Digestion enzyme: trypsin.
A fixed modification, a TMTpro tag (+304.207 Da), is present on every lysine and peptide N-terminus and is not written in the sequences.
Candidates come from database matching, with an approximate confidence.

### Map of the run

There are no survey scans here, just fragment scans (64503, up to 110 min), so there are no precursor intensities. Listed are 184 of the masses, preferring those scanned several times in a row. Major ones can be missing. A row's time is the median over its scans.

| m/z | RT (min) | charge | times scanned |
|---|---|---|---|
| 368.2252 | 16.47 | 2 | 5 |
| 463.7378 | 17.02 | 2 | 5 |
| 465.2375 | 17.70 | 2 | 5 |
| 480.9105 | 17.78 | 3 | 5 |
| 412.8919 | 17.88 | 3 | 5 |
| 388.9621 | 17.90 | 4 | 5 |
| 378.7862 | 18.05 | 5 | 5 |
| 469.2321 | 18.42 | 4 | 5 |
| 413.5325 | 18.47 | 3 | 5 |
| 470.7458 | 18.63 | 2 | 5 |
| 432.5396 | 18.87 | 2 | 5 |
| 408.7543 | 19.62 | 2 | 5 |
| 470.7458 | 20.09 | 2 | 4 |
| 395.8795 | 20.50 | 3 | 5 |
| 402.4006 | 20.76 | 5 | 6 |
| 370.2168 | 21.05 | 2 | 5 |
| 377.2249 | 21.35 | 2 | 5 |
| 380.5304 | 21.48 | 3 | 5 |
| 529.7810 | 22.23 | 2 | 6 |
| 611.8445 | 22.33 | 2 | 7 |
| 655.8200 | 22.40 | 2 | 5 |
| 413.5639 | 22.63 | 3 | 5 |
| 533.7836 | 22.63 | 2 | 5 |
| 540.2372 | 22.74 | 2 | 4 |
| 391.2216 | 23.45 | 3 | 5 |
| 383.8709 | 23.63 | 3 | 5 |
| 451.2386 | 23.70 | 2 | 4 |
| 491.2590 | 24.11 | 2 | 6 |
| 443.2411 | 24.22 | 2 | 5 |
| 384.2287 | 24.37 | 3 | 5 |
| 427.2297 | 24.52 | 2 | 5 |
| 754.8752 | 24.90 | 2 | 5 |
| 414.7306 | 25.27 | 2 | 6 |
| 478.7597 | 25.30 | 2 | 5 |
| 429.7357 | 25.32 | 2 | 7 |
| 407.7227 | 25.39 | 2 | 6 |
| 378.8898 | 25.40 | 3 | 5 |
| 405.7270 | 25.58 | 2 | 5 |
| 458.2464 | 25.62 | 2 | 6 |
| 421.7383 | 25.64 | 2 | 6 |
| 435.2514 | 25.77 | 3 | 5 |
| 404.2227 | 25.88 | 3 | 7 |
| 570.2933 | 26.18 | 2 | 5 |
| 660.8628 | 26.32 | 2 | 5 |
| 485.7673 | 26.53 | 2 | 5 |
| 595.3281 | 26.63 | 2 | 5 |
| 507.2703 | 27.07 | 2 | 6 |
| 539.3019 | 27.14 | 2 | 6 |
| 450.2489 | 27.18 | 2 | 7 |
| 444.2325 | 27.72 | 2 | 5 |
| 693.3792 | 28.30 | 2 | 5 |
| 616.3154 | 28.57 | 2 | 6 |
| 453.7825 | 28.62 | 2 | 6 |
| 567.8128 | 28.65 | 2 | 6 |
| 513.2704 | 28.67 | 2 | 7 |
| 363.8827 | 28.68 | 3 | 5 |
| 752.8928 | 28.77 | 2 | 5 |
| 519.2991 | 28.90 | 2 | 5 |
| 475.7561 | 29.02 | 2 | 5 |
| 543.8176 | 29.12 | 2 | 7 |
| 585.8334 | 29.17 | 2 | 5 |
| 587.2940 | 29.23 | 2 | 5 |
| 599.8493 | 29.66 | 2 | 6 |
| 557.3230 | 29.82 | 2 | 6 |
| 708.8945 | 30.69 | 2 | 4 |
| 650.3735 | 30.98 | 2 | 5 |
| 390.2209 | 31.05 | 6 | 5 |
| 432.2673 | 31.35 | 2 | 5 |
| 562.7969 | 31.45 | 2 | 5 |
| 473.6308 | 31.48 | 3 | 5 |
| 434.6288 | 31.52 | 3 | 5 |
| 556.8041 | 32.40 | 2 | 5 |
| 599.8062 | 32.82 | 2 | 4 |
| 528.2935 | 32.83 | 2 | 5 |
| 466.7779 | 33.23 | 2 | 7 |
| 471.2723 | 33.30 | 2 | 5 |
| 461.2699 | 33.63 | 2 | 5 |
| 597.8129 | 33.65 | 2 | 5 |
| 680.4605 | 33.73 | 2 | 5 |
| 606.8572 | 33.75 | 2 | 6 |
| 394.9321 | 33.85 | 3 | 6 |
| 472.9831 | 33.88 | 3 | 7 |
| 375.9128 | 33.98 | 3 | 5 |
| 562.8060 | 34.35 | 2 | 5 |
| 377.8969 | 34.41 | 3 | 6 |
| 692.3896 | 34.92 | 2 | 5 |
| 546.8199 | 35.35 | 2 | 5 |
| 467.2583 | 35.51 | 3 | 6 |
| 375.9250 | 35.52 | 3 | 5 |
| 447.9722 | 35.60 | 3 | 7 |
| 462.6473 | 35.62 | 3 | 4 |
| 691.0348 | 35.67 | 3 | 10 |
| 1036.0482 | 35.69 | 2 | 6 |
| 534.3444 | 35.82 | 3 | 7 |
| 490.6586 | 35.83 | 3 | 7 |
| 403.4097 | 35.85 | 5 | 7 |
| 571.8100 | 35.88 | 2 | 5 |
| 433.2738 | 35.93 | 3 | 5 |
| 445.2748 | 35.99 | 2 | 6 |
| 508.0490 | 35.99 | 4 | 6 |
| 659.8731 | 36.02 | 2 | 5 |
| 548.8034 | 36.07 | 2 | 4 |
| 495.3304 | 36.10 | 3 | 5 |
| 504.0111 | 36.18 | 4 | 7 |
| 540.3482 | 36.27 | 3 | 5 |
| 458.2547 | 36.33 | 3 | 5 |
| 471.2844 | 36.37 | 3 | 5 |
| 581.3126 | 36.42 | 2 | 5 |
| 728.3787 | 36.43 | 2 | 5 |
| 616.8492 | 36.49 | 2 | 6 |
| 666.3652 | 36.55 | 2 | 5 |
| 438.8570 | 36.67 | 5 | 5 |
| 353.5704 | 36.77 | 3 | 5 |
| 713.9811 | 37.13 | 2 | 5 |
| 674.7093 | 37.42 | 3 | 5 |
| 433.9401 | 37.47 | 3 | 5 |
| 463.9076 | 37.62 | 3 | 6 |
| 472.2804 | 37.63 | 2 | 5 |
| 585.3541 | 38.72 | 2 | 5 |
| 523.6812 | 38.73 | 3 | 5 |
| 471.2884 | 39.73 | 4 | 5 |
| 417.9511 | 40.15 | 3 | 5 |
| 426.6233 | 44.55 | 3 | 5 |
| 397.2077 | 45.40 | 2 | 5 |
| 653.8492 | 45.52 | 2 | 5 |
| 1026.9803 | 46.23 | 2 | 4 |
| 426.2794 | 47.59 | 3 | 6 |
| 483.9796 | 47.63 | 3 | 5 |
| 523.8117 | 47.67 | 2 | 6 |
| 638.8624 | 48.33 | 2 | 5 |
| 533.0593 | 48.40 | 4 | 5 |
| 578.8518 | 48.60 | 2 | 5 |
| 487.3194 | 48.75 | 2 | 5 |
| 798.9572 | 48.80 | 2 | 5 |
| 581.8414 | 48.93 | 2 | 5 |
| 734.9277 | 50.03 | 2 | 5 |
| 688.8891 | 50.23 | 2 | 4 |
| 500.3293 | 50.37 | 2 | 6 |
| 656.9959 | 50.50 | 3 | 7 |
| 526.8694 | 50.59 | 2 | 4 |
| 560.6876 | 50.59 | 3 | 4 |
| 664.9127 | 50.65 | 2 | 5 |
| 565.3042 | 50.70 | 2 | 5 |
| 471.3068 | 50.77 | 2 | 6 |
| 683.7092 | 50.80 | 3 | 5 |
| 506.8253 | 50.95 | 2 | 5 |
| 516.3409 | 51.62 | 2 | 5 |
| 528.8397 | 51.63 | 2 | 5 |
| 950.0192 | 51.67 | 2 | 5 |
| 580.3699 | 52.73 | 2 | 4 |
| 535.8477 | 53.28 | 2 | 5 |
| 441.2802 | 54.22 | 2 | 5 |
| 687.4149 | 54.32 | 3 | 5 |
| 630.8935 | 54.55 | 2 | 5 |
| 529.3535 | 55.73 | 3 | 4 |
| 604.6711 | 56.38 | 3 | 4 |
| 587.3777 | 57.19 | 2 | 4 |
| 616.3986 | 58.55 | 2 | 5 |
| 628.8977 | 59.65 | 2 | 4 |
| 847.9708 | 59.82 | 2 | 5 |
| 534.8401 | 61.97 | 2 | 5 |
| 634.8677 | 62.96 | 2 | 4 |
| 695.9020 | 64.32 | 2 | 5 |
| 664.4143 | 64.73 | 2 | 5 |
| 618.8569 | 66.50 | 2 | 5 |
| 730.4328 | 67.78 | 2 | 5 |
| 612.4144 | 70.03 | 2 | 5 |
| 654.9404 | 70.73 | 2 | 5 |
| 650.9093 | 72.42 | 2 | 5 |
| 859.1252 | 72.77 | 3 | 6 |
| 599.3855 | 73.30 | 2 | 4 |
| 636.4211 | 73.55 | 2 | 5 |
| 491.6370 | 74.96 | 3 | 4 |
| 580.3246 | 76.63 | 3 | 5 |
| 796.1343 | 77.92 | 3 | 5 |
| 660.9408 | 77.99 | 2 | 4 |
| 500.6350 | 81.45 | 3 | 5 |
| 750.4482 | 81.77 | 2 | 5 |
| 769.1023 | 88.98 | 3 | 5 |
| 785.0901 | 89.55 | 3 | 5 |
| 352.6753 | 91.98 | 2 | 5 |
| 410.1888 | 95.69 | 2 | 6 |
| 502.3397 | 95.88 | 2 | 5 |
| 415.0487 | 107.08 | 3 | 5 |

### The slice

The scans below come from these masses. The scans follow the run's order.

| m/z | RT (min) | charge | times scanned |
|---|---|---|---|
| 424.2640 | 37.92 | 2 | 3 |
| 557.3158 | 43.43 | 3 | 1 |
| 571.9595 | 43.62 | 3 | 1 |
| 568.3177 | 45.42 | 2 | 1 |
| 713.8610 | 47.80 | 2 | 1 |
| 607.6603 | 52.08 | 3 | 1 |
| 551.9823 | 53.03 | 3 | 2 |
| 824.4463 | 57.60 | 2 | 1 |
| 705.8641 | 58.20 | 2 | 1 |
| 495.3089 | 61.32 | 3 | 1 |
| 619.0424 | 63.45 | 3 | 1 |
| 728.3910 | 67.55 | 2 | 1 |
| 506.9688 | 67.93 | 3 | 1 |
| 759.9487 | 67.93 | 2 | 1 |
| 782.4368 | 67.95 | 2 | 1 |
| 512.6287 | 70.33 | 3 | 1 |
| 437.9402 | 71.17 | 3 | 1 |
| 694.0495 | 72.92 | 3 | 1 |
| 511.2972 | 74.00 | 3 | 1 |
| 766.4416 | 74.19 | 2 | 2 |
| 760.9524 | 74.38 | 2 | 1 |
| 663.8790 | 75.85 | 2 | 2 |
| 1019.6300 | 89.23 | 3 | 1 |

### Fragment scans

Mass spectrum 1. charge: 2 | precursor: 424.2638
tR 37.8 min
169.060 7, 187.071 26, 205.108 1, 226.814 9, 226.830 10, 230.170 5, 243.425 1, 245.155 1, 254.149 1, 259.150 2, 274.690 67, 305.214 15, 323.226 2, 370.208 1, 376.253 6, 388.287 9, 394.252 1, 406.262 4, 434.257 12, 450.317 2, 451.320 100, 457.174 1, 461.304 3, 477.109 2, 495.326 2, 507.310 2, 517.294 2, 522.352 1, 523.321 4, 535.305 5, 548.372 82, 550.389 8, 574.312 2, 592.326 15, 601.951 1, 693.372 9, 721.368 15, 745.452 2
Peptide candidates: unknown

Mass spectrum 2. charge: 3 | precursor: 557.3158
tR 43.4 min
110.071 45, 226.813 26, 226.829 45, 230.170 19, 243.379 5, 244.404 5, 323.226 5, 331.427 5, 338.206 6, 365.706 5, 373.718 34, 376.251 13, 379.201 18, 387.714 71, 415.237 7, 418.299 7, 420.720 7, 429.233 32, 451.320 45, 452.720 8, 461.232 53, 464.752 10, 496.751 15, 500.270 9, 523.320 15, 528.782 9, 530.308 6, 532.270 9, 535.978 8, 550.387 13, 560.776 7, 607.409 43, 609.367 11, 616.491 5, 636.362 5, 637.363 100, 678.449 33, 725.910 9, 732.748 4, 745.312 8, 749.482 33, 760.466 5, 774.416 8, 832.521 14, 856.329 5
Peptide candidates:
- AFNHM(+15.99)AAGVK: confident
Fragment annotation: {"110.071": "imm H", "376.251": "b1+", "379.201": "b4-NH3++", "387.714": "b4++", "451.320": "y1+", "452.720": "b5-NH3++", "461.232": "b5++", "496.751": "b6++", "523.320": "b2+", "532.270": "b7++", "550.387": "y2+", "560.776": "b8++", "607.409": "y3+", "609.367": "a3+", "637.363": "b3+", "678.449": "y4+", "749.482": "y5+", "774.416": "b4+", "832.521": "y6-CH4SO+"}

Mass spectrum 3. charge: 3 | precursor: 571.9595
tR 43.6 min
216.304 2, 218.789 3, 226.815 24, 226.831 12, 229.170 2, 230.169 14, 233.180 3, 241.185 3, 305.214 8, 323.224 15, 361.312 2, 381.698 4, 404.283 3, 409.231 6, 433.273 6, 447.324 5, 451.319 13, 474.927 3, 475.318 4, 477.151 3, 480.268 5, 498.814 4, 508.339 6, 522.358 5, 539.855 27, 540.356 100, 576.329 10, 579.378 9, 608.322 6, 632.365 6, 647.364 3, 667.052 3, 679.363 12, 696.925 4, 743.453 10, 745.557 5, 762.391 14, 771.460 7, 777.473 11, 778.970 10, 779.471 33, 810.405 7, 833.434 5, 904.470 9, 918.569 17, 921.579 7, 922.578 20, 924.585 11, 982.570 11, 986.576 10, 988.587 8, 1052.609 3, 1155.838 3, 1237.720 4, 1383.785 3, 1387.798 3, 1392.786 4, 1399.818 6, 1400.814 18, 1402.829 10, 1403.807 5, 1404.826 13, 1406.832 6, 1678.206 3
Peptide candidates:
- VGDADAAMAQAPHR: fairly confident
Fragment annotation: {"305.214": "cleaved tag", "404.283": "b1+", "409.231": "y3+", "480.268": "y4+", "576.329": "b3+", "608.322": "y5+", "647.364": "b4+", "679.363": "y6+", "762.391": "b5+", "810.405": "y7+", "833.434": "b6+", "904.470": "b7+"}

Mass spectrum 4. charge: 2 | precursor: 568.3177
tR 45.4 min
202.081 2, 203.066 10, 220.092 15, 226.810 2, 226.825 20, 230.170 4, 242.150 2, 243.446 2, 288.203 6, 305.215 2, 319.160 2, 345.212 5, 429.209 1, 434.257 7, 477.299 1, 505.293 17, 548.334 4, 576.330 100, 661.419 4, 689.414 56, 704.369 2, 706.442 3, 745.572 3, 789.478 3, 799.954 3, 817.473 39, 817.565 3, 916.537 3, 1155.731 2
Peptide candidates:
- EAAIQVSN: confident
Fragment annotation: {"202.081": "y2-H2O+", "203.066": "y2-NH3+", "220.092": "y2+", "242.150": "int(IQ)", "305.215": "cleaved tag", "319.160": "y3+", "429.209": "y4-H2O+", "434.257": "b1+", "477.299": "a2+", "505.293": "b2+", "548.334": "a3+", "576.330": "b3+", "661.419": "a4+", "689.414": "b4+", "789.478": "a5+", "817.473": "b5+", "916.537": "b6+"}

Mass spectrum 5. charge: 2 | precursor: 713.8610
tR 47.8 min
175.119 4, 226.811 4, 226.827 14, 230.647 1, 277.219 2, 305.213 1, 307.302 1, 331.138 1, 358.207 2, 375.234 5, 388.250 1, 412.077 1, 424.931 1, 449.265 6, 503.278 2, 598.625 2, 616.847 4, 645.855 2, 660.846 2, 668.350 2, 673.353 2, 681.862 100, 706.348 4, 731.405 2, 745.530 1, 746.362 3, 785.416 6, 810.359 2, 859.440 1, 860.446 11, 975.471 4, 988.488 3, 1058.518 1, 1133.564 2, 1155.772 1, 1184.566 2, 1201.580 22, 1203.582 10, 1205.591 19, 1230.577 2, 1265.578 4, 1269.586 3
Peptide candidates:
- M(+15.99)DENLESLR: fairly confident
Fragment annotation: {"175.119": "y1+", "305.213": "cleaved tag", "358.207": "y3-NH3+", "375.234": "y3+", "503.278": "b2-CH4SO+", "681.862": "p-CH4SO++", "731.405": "y6+", "746.362": "b4-CH4SO+", "810.359": "b4+", "859.440": "b5-CH4SO+", "860.446": "y7+", "975.471": "y8+", "988.488": "b6-CH4SO+"}

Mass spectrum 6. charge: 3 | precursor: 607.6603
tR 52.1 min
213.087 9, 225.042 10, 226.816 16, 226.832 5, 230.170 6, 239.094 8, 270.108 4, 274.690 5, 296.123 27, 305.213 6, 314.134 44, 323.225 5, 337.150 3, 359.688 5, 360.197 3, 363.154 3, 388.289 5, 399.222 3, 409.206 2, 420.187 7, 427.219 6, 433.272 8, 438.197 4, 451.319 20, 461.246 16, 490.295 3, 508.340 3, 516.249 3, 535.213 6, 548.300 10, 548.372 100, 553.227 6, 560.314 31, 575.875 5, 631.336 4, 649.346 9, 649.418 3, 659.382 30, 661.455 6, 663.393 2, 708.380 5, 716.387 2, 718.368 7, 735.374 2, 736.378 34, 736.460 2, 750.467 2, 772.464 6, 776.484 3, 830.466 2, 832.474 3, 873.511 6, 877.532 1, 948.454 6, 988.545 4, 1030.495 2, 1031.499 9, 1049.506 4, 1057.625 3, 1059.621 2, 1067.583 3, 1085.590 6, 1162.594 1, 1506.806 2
Peptide candidates:
- QDTSPDTLVVTANR: confident
Fragment annotation: {"296.123": "int(PDT-H2O)", "305.213": "cleaved tag", "314.134": "int(PDT)", "360.197": "y3+", "427.219": "int(PDTL)", "433.272": "b1+", "461.246": "y4+", "548.300": "b2+", "560.314": "y5+", "631.336": "b3-H2O+", "649.346": "b3+", "659.382": "y6+", "708.380": "a4+", "718.368": "b4-H2O+", "736.378": "b4+", "772.464": "y7+", "873.511": "y8+", "948.454": "b6+", "988.545": "y9+", "1031.499": "b7-H2O+", "1049.506": "b7+", "1067.583": "y10-H2O+", "1085.590": "y10+", "1162.594": "b8+"}

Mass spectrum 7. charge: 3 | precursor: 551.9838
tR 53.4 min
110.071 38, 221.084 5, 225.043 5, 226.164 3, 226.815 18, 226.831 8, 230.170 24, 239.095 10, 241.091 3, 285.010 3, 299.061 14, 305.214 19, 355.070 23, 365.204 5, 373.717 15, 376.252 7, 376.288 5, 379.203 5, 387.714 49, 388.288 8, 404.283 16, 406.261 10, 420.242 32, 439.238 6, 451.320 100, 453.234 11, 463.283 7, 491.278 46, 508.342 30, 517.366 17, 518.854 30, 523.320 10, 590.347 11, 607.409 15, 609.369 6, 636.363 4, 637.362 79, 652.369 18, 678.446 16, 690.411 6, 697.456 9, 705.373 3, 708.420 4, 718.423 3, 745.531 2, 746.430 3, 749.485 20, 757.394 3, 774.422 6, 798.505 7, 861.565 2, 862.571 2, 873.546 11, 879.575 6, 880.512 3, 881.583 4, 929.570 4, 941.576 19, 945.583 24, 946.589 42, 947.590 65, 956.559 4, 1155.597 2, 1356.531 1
Relative to scan 2, this peptide measures about 16.00 Da lighter. Recurring here: that scan's b2+, b3+, b4+, b4++, y1+, y3+, y4+ and y5+. Shifted by that mass, divided by the ion's charge: that scan's b5++ to 453.234.
Peptide candidates:
- AFNHMAAGVK: confident
Fragment annotation: {"110.071": "imm H", "226.164": "y1++", "305.214": "cleaved tag", "376.252": "b1+", "379.203": "b4-NH3++", "387.714": "b4++", "451.320": "y1+", "453.234": "b5++", "523.320": "b2+", "607.409": "y3+", "609.369": "a3+", "637.362": "b3+", "678.446": "y4+", "746.430": "a4+", "749.485": "y5+", "757.394": "b4-NH3+", "774.422": "b4+"}

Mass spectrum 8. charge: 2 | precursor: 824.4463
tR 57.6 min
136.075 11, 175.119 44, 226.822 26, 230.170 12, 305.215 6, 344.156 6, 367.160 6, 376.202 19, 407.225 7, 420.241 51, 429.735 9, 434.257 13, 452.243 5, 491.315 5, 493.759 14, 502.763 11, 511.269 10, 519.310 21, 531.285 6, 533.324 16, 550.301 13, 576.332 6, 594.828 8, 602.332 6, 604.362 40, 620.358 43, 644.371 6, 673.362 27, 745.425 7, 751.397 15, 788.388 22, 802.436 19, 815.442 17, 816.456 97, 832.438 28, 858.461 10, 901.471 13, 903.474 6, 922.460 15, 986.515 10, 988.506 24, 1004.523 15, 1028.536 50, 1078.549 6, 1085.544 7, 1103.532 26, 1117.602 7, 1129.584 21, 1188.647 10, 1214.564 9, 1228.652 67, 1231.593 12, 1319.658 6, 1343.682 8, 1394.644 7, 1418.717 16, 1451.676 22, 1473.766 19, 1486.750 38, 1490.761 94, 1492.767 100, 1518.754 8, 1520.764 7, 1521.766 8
Peptide candidates:
- DVTPDATLAVADR: confident
Fragment annotation: {"175.119": "y1+", "305.215": "cleaved tag", "344.156": "y3-NH3+", "420.241": "b1+", "491.315": "a2+", "519.310": "b2+", "531.285": "y5+", "620.358": "b3+", "644.371": "y6+", "745.425": "y7+", "815.442": "p-H2O++", "816.456": "y8+", "832.438": "b5+", "903.474": "b6+", "986.515": "b7-H2O+", "1004.523": "b7+", "1028.536": "y10+", "1117.602": "b8+", "1129.584": "y11+", "1188.647": "b9+", "1228.652": "y12+", "1473.766": "b12+"}
Probable second peptide in the scan: EVAM(+15.99)GNVGYQDSLDANEAIR (3+), giving b2+ 533.324, b3+ 604.362, y6+ 673.362, b4+ 751.397, y7+ 788.388, y8+ 901.471, b6+ 922.460, y9+ 988.506, b8+ 1078.549, y10+ 1103.532, y11+ 1231.593, y13+ 1451.676

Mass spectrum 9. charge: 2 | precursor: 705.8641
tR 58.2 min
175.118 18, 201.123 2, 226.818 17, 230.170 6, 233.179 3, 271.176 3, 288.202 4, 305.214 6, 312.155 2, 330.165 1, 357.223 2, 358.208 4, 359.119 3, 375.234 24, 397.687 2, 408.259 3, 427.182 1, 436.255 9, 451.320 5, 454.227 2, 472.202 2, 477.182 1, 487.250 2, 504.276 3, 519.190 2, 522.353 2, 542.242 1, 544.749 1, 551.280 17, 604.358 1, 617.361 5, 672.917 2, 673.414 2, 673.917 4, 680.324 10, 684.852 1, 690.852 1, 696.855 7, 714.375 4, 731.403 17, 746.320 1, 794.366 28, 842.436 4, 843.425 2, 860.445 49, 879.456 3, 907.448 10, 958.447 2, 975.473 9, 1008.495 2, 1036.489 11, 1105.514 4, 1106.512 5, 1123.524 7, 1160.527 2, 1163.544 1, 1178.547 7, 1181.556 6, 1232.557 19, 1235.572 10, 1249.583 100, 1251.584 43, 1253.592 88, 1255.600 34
Against scan 5, the neutral mass is about 15.99 Da lighter. The peaks in common include scan 5's y1+, y3+, y6+, y7+ and y8+. Moved by the same mass: scan 5's b4+ to 794.366.
Peptide candidates:
- MDENLESLR: confident
Fragment annotation: {"175.118": "y1+", "201.123": "int(SL)", "271.176": "y2-NH3+", "288.202": "y2+", "305.214": "cleaved tag", "312.155": "int(LES-H2O)", "330.165": "int(LES)", "357.223": "y3-H2O+", "358.208": "y3-NH3+", "359.119": "int(DEN)", "375.234": "y3+", "408.259": "a1+", "436.255": "b1+", "472.202": "int(DENL)", "487.250": "y4-NH3+", "504.276": "y4+", "551.280": "b2+", "617.361": "y5+", "680.324": "b3+", "696.855": "p-H2O++", "714.375": "y6-NH3+", "731.403": "y6+", "794.366": "b4+", "842.436": "y7-H2O+", "843.425": "y7-NH3+", "860.445": "y7+", "879.456": "a5+", "907.448": "b5+", "958.447": "y8-NH3+", "975.473": "y8+", "1008.495": "a6+", "1036.489": "b6+", "1105.514": "b7-H2O+", "1106.512": "b7-H2O+ M+1", "1123.524": "b7+"}

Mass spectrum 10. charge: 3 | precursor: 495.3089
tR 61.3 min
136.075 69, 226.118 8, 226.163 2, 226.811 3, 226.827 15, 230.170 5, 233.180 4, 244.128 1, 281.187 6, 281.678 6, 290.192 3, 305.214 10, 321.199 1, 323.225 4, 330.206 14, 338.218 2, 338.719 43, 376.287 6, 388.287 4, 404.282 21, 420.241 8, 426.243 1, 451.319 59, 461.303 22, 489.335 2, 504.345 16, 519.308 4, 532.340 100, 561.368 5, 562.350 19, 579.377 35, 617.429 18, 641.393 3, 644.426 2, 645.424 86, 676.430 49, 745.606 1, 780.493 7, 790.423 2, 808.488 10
Peptide candidates:
- VGALYPQK: confident
Fragment annotation: {"136.075": "imm Y", "226.118": "int(PQ)", "226.163": "y1++", "281.678": "y2-NH3++", "290.192": "y2++", "305.214": "cleaved tag", "330.206": "y3-NH3++", "338.719": "y3++", "376.287": "a1+", "404.282": "b1+", "451.319": "y1+", "461.303": "b2+", "504.345": "a3+", "532.340": "b3+", "561.368": "y2-H2O+", "562.350": "y2-NH3+", "579.377": "y2+", "617.429": "a4+", "645.424": "b4+", "676.430": "y3+", "780.493": "a5+", "808.488": "b5+"}

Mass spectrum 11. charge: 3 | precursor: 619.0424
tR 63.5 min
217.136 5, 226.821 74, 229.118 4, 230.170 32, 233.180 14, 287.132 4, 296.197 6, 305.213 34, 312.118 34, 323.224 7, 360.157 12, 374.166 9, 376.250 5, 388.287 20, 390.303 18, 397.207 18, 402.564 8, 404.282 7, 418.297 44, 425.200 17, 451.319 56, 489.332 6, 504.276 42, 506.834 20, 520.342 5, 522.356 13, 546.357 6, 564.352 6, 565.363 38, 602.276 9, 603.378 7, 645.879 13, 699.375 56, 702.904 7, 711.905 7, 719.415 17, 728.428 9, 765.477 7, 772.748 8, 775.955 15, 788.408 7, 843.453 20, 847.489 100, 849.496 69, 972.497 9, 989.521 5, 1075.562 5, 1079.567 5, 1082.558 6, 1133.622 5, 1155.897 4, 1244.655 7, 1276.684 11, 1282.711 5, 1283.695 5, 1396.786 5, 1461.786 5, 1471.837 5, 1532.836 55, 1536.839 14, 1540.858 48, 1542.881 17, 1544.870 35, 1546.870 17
Peptide candidates:
- LFYDEKK: confident
Fragment annotation: {"305.213": "cleaved tag", "390.303": "a1+", "418.297": "b1+", "451.319": "y1+", "506.834": "y3++", "564.352": "y4++", "565.363": "b2+", "645.879": "y5++", "702.904": "b6++", "719.415": "y6++", "728.428": "b3+", "843.453": "b4+", "972.497": "b5+"}

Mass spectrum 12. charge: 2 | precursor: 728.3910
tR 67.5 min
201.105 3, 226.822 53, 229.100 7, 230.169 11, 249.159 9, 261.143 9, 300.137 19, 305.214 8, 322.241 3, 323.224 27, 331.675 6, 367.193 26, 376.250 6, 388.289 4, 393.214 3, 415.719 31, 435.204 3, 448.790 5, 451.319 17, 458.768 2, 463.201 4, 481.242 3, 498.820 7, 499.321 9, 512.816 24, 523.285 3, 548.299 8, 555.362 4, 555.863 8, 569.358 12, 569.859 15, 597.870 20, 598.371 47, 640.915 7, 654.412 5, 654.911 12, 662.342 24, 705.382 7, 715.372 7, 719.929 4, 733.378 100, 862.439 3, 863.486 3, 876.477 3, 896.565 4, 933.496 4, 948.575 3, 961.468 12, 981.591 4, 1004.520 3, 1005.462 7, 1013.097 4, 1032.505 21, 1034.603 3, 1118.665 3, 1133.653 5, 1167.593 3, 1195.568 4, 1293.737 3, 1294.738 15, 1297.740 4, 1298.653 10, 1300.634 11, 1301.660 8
Peptide candidates: unassigned

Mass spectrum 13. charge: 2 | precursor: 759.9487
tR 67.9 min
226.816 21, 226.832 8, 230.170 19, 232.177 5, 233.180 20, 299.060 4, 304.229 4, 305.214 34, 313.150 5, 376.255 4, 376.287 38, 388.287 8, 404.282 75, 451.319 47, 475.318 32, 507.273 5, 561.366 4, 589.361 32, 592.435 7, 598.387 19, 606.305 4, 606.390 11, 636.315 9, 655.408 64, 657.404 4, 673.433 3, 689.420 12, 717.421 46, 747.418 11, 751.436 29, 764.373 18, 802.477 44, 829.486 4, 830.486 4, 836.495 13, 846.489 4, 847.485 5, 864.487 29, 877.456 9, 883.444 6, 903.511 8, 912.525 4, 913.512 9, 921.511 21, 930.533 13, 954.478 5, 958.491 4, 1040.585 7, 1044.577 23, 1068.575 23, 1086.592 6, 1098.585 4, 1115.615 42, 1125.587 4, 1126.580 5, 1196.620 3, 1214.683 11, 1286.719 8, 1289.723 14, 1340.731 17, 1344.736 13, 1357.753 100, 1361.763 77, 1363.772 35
Peptide candidates:
- VANQFGFK: confident
Fragment annotation: {"305.214": "cleaved tag", "376.287": "a1+", "404.282": "b1+", "451.319": "y1+", "475.318": "b2+", "561.366": "a3+", "589.361": "b3+", "598.387": "y2+", "655.408": "y3+", "689.420": "a4+", "717.421": "b4+", "751.436": "p-NH3++", "802.477": "y4+", "836.495": "a5+", "864.487": "b5+", "913.512": "y5-NH3+", "921.511": "b6+", "930.533": "y5+", "1040.585": "a7+", "1044.577": "y6+", "1068.575": "b7+", "1098.585": "y7-NH3+", "1115.615": "y7+"}

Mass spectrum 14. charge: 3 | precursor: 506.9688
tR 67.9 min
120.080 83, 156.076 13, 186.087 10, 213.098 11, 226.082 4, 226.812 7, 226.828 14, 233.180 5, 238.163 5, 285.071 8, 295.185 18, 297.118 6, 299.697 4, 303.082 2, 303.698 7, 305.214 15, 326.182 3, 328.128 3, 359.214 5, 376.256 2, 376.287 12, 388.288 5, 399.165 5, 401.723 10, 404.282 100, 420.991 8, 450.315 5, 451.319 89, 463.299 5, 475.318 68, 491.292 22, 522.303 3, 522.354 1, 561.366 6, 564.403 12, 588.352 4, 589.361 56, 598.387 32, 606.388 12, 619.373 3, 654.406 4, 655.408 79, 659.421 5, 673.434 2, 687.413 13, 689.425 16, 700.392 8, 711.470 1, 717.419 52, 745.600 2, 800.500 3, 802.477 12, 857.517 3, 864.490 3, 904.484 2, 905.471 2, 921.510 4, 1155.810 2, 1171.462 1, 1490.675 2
The same neutral mass as scan 13, at another charge and at about the same time. Recurring here: scan 13's b3+, b4+, b5+, b6+, y1+, y2+, y3+ and y4+.
Peptide candidates:
- VANQFGFK: confident
Fragment annotation: {"120.080": "imm F", "186.087": "int(AN)", "299.697": "y2++", "305.214": "cleaved tag", "376.287": "a1+", "404.282": "b1+", "451.319": "y1+", "475.318": "b2+", "561.366": "a3+", "589.361": "b3+", "598.387": "y2+", "655.408": "y3+", "689.425": "a4+", "700.392": "b4-NH3+", "717.419": "b4+", "802.477": "y4+", "864.490": "b5+", "904.484": "b6-NH3+", "921.510": "b6+"}

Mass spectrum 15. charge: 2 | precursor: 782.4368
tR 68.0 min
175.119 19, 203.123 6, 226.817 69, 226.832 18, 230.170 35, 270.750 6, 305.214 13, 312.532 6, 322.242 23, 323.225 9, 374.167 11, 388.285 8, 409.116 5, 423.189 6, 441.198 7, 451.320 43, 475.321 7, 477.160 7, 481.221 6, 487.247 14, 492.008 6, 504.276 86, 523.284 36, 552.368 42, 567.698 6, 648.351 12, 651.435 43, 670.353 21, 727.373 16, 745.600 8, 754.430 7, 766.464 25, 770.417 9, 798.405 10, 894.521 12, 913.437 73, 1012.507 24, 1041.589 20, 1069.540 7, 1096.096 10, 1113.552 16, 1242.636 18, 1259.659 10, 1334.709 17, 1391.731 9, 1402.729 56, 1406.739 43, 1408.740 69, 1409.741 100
Peptide candidates:
- W(+31.99)FGADVTK: fairly confident
Fragment annotation: {"305.214": "cleaved tag", "451.320": "y1+", "523.284": "b1+", "552.368": "y2+", "651.435": "y3+", "670.353": "b2+", "727.373": "b3+", "766.464": "y4+", "770.417": "a4+", "798.405": "b4+", "894.521": "y6+", "913.437": "b5+", "1012.507": "b6+", "1041.589": "y7+", "1113.552": "b7+"}

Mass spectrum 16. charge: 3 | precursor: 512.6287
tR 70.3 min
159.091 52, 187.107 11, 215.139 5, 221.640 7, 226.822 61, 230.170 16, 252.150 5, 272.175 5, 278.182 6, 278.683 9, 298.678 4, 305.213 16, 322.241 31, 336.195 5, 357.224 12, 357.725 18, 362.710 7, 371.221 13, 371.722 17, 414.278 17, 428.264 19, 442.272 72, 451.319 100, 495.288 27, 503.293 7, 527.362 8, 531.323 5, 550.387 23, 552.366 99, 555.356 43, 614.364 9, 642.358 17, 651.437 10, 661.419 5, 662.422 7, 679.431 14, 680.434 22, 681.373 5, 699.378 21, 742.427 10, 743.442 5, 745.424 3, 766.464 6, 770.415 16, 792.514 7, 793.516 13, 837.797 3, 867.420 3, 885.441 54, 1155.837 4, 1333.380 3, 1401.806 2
Relative to scan 15, the neutral mass is about 27.99 Da lighter. The peaks in common include that scan's y1+, y2+, y3+ and y4+. Shifted by that mass: that scan's b1+ to 495.288, b2+ to 642.358, b3+ to 699.378, b4+ to 770.415, b5+ to 885.441.
Peptide candidates:
- W(+3.99)FGADVTK: fairly confident
Fragment annotation: {"159.091": "imm W", "305.213": "cleaved tag", "451.319": "y1+", "495.288": "b1+", "552.366": "y2+", "614.364": "a2+", "642.358": "b2+", "651.437": "y3+", "681.373": "b3-H2O+", "699.378": "b3+", "766.464": "y4+", "770.415": "b4+", "885.441": "b5+"}

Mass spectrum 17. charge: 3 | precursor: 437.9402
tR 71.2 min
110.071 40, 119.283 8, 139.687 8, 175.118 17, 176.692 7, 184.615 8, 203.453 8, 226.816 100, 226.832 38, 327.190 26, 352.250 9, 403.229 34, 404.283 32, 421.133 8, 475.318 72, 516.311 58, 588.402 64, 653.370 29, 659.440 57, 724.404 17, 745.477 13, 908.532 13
Peptide candidates:
- VALAHLLN(+0.98)R: fairly confident
Fragment annotation: {"110.071": "imm H", "175.118": "y1+", "327.190": "y5++", "403.229": "y3+", "404.283": "b1+", "475.318": "b2+", "516.311": "y4+", "588.402": "b3+", "653.370": "y5+", "659.440": "b4+", "724.404": "y6+", "908.532": "y8+"}

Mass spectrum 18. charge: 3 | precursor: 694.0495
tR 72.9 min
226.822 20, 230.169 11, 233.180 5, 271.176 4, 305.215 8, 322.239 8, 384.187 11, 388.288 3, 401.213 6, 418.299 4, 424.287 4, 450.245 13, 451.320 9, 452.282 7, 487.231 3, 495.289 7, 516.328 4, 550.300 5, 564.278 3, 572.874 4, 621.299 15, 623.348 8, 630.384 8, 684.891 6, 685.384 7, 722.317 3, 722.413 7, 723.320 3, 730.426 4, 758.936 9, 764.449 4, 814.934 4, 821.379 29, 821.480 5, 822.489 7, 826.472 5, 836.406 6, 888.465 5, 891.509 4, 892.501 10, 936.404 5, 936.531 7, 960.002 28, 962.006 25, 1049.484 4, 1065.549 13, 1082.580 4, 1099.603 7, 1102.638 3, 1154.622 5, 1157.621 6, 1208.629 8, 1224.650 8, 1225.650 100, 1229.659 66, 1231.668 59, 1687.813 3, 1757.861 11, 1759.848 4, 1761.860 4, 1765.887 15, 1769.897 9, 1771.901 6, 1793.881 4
Peptide candidates:
- FFKLDAEGYPER: confident
Fragment annotation: {"305.215": "cleaved tag", "384.187": "y3-NH3+", "401.213": "y3+", "424.287": "a1+", "452.282": "b1+", "516.328": "b3++", "564.278": "y4+", "572.874": "b4++", "621.299": "y5+", "630.384": "b5++", "730.426": "b7++", "758.936": "b8++", "814.934": "y11++", "821.379": "y7+", "936.404": "y8+", "1049.484": "y9+"}

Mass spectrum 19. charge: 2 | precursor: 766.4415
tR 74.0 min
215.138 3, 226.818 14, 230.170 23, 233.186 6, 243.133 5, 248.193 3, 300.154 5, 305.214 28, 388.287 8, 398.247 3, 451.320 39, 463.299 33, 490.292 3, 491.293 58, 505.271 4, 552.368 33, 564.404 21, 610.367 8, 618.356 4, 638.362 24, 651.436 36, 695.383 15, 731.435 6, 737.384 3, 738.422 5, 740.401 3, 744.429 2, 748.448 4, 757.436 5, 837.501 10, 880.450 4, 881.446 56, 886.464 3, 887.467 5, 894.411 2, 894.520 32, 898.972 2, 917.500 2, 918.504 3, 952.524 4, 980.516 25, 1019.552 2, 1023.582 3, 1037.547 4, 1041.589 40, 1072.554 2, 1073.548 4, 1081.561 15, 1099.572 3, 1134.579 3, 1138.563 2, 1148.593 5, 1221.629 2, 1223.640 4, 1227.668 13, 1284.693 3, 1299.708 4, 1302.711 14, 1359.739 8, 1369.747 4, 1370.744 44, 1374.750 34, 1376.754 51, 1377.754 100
Against scan 16, this peptide measures about 4.00 Da lighter. Shared peaks include that scan's y1+, y2+ and y3+. Moved by the same mass: scan 16's b1+ to 491.293, b2+ to 638.362, b3+ to 695.383, b5+ to 881.446.
Peptide candidates:
- WFGADVTK: confident
Fragment annotation: {"305.214": "cleaved tag", "451.320": "y1+", "463.299": "a1+", "491.293": "b1+", "552.368": "y2+", "610.367": "a2+", "638.362": "b2+", "651.436": "y3+", "695.383": "b3+", "748.448": "y4-H2O+", "757.436": "p-H2O++", "837.501": "y5+", "881.446": "b5+", "894.520": "y6+", "952.524": "a6+", "980.516": "b6+", "1023.582": "y7-H2O+", "1041.589": "y7+", "1081.561": "b7+"}

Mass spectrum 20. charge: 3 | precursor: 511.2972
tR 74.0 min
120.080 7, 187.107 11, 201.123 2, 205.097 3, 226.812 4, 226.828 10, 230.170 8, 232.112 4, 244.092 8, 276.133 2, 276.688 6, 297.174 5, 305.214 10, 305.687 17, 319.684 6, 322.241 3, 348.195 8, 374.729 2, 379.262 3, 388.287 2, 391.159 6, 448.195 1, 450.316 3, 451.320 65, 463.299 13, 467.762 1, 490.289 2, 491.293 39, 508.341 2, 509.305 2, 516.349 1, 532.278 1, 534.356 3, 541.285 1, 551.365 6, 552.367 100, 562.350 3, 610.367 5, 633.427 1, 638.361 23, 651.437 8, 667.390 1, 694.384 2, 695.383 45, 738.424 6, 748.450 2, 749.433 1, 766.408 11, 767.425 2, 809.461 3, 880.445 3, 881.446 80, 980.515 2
Same neutral mass as scan 19, at another charge and at about the same time. Shared peaks include scan 19's b1+, b2+, b3+, b5+, b6+, y1+, y2+ and y3+.
Peptide candidates:
- WFGADVTK: confident
Fragment annotation: {"120.080": "imm F", "201.123": "int(VT)", "205.097": "int(FG)", "244.092": "int(GAD)", "276.133": "int(FGA)", "276.688": "y2++", "305.214": "cleaved tag", "374.729": "y4-H2O++", "391.159": "int(FGAD)", "451.320": "y1+", "463.299": "a1+", "491.293": "b1+", "534.356": "y2-H2O+", "552.367": "y2+", "610.367": "a2+", "633.427": "y3-H2O+", "638.361": "b2+", "651.437": "y3+", "667.390": "a3+", "695.383": "b3+", "748.450": "y4-H2O+", "749.433": "y4-NH3+", "881.446": "b5+", "980.515": "b6+"}

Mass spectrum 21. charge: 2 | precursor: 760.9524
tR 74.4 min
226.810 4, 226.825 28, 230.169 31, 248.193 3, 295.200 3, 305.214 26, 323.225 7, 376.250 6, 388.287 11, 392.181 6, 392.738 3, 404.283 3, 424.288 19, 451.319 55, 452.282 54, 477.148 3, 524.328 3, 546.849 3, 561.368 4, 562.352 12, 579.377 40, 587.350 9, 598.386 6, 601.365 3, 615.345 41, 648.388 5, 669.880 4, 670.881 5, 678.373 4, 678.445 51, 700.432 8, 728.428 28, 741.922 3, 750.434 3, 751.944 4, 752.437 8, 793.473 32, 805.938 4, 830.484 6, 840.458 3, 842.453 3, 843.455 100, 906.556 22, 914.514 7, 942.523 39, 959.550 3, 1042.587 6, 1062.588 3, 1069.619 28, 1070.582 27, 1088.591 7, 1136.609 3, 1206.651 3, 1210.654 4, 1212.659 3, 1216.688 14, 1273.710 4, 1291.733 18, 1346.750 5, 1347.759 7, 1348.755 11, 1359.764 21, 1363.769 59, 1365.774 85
Peptide candidates:
- FYLDVQK: confident
Fragment annotation: {"305.214": "cleaved tag", "392.181": "int(YLD)", "424.288": "a1+", "451.319": "y1+", "452.282": "b1+", "561.368": "y2-H2O+", "562.352": "y2-NH3+", "579.377": "y2+", "587.350": "a2+", "615.345": "b2+", "678.445": "y3+", "700.432": "a3+", "728.428": "b3+", "751.944": "p-H2O++", "752.437": "p-NH3++", "793.473": "y4+", "843.455": "b4+", "906.556": "y5+", "942.523": "b5+", "1042.587": "a6+", "1069.619": "y6+", "1070.582": "b6+"}

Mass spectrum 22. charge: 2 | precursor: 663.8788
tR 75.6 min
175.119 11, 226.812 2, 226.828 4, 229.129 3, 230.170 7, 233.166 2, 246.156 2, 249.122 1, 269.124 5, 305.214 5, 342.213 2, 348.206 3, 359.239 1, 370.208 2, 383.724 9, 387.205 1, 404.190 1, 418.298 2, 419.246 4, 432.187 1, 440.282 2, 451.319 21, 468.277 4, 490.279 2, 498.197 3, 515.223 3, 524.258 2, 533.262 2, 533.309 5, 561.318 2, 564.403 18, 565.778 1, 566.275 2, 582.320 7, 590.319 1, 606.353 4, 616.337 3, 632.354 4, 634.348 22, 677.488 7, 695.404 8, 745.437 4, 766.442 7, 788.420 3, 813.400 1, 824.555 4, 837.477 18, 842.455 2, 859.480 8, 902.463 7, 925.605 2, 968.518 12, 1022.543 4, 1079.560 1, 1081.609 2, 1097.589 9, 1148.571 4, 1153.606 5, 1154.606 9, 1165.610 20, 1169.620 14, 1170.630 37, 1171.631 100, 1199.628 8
Peptide candidates:
- YNLAAMIAR: confident
Fragment annotation: {"175.119": "y1+", "229.129": "y2-NH3+", "246.156": "y2+", "305.214": "cleaved tag", "342.213": "y3-NH3+", "359.239": "y3+", "370.208": "int(NLAA)", "387.205": "int(LAAM)", "440.282": "a1+", "468.277": "b1+", "490.279": "y4+", "561.318": "y5+", "582.320": "b2+", "632.354": "y6+", "695.404": "b3+", "745.437": "y7+", "766.442": "b4+", "837.477": "b5+", "842.455": "y8-NH3+", "859.480": "y8+", "968.518": "b6+", "1081.609": "b7+"}
Probable second peptide in the scan: NNTPGNYTFILK (3+), giving y1+ 451.319, y2+ 564.403, b3+ 634.348, y3+ 677.488, b5+ 788.420, y4+ 824.555, b6+ 902.463, y5+ 925.605

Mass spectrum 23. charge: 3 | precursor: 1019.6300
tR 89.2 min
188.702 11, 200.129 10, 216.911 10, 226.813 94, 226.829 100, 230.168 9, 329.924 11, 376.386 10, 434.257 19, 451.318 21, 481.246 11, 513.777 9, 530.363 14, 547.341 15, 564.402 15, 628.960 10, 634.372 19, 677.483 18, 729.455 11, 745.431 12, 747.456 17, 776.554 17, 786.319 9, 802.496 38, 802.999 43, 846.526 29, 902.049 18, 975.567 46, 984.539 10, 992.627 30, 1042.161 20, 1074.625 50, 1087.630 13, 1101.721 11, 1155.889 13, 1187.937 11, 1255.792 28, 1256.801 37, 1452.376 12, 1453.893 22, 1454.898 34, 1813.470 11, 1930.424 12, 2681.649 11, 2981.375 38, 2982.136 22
Peptide candidates:
- ELSLVEVPKPTPGPLDVILK: confident
Fragment annotation: {"434.257": "b1+", "451.318": "y1+", "547.341": "b2+", "564.402": "y2+", "634.372": "b3+", "677.483": "y3+", "747.456": "b4+", "776.554": "y4+", "802.496": "b9++", "802.999": "b9++ M+1", "846.526": "b5+", "975.567": "b6+", "1074.625": "b7+", "1101.721": "y7+", "1255.792": "y9+", "1256.801": "y9+ M+1", "1453.893": "y11+", "1454.898": "y11+ M+1"}

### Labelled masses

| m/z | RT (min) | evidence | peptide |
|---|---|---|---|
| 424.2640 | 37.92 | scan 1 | unknown |
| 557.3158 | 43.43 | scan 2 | AFNHM(+15.99)AAGVK |
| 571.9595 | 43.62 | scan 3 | VGDADAAMAQAPHR |
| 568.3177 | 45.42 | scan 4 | EAAIQVSN |
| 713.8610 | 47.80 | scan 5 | M(+15.99)DENLESLR |
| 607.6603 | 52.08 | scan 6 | QDTSPDTLVVTANR |
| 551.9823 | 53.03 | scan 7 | AFNHMAAGVK |
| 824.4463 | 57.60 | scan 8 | DVTPDATLAVADR |
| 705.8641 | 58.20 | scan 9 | MDENLESLR |
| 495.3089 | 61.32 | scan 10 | VGALYPQK |
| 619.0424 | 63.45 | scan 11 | LFYDEKK |
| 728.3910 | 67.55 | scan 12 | unknown |
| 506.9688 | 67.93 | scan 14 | VANQFGFK |
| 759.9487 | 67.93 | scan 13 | VANQFGFK |
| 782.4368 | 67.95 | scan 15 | W(+31.99)FGADVTK |
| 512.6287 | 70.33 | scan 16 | W(+3.99)FGADVTK |
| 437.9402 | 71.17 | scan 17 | VALAHLLN(+0.98)R |
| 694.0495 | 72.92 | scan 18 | FFKLDAEGYPER |
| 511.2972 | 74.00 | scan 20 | WFGADVTK |
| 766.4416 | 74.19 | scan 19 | WFGADVTK |
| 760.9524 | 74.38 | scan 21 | FYLDVQK |
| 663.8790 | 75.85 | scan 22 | YNLAAMIAR |
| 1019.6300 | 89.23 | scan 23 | ELSLVEVPKPTPGPLDVILK |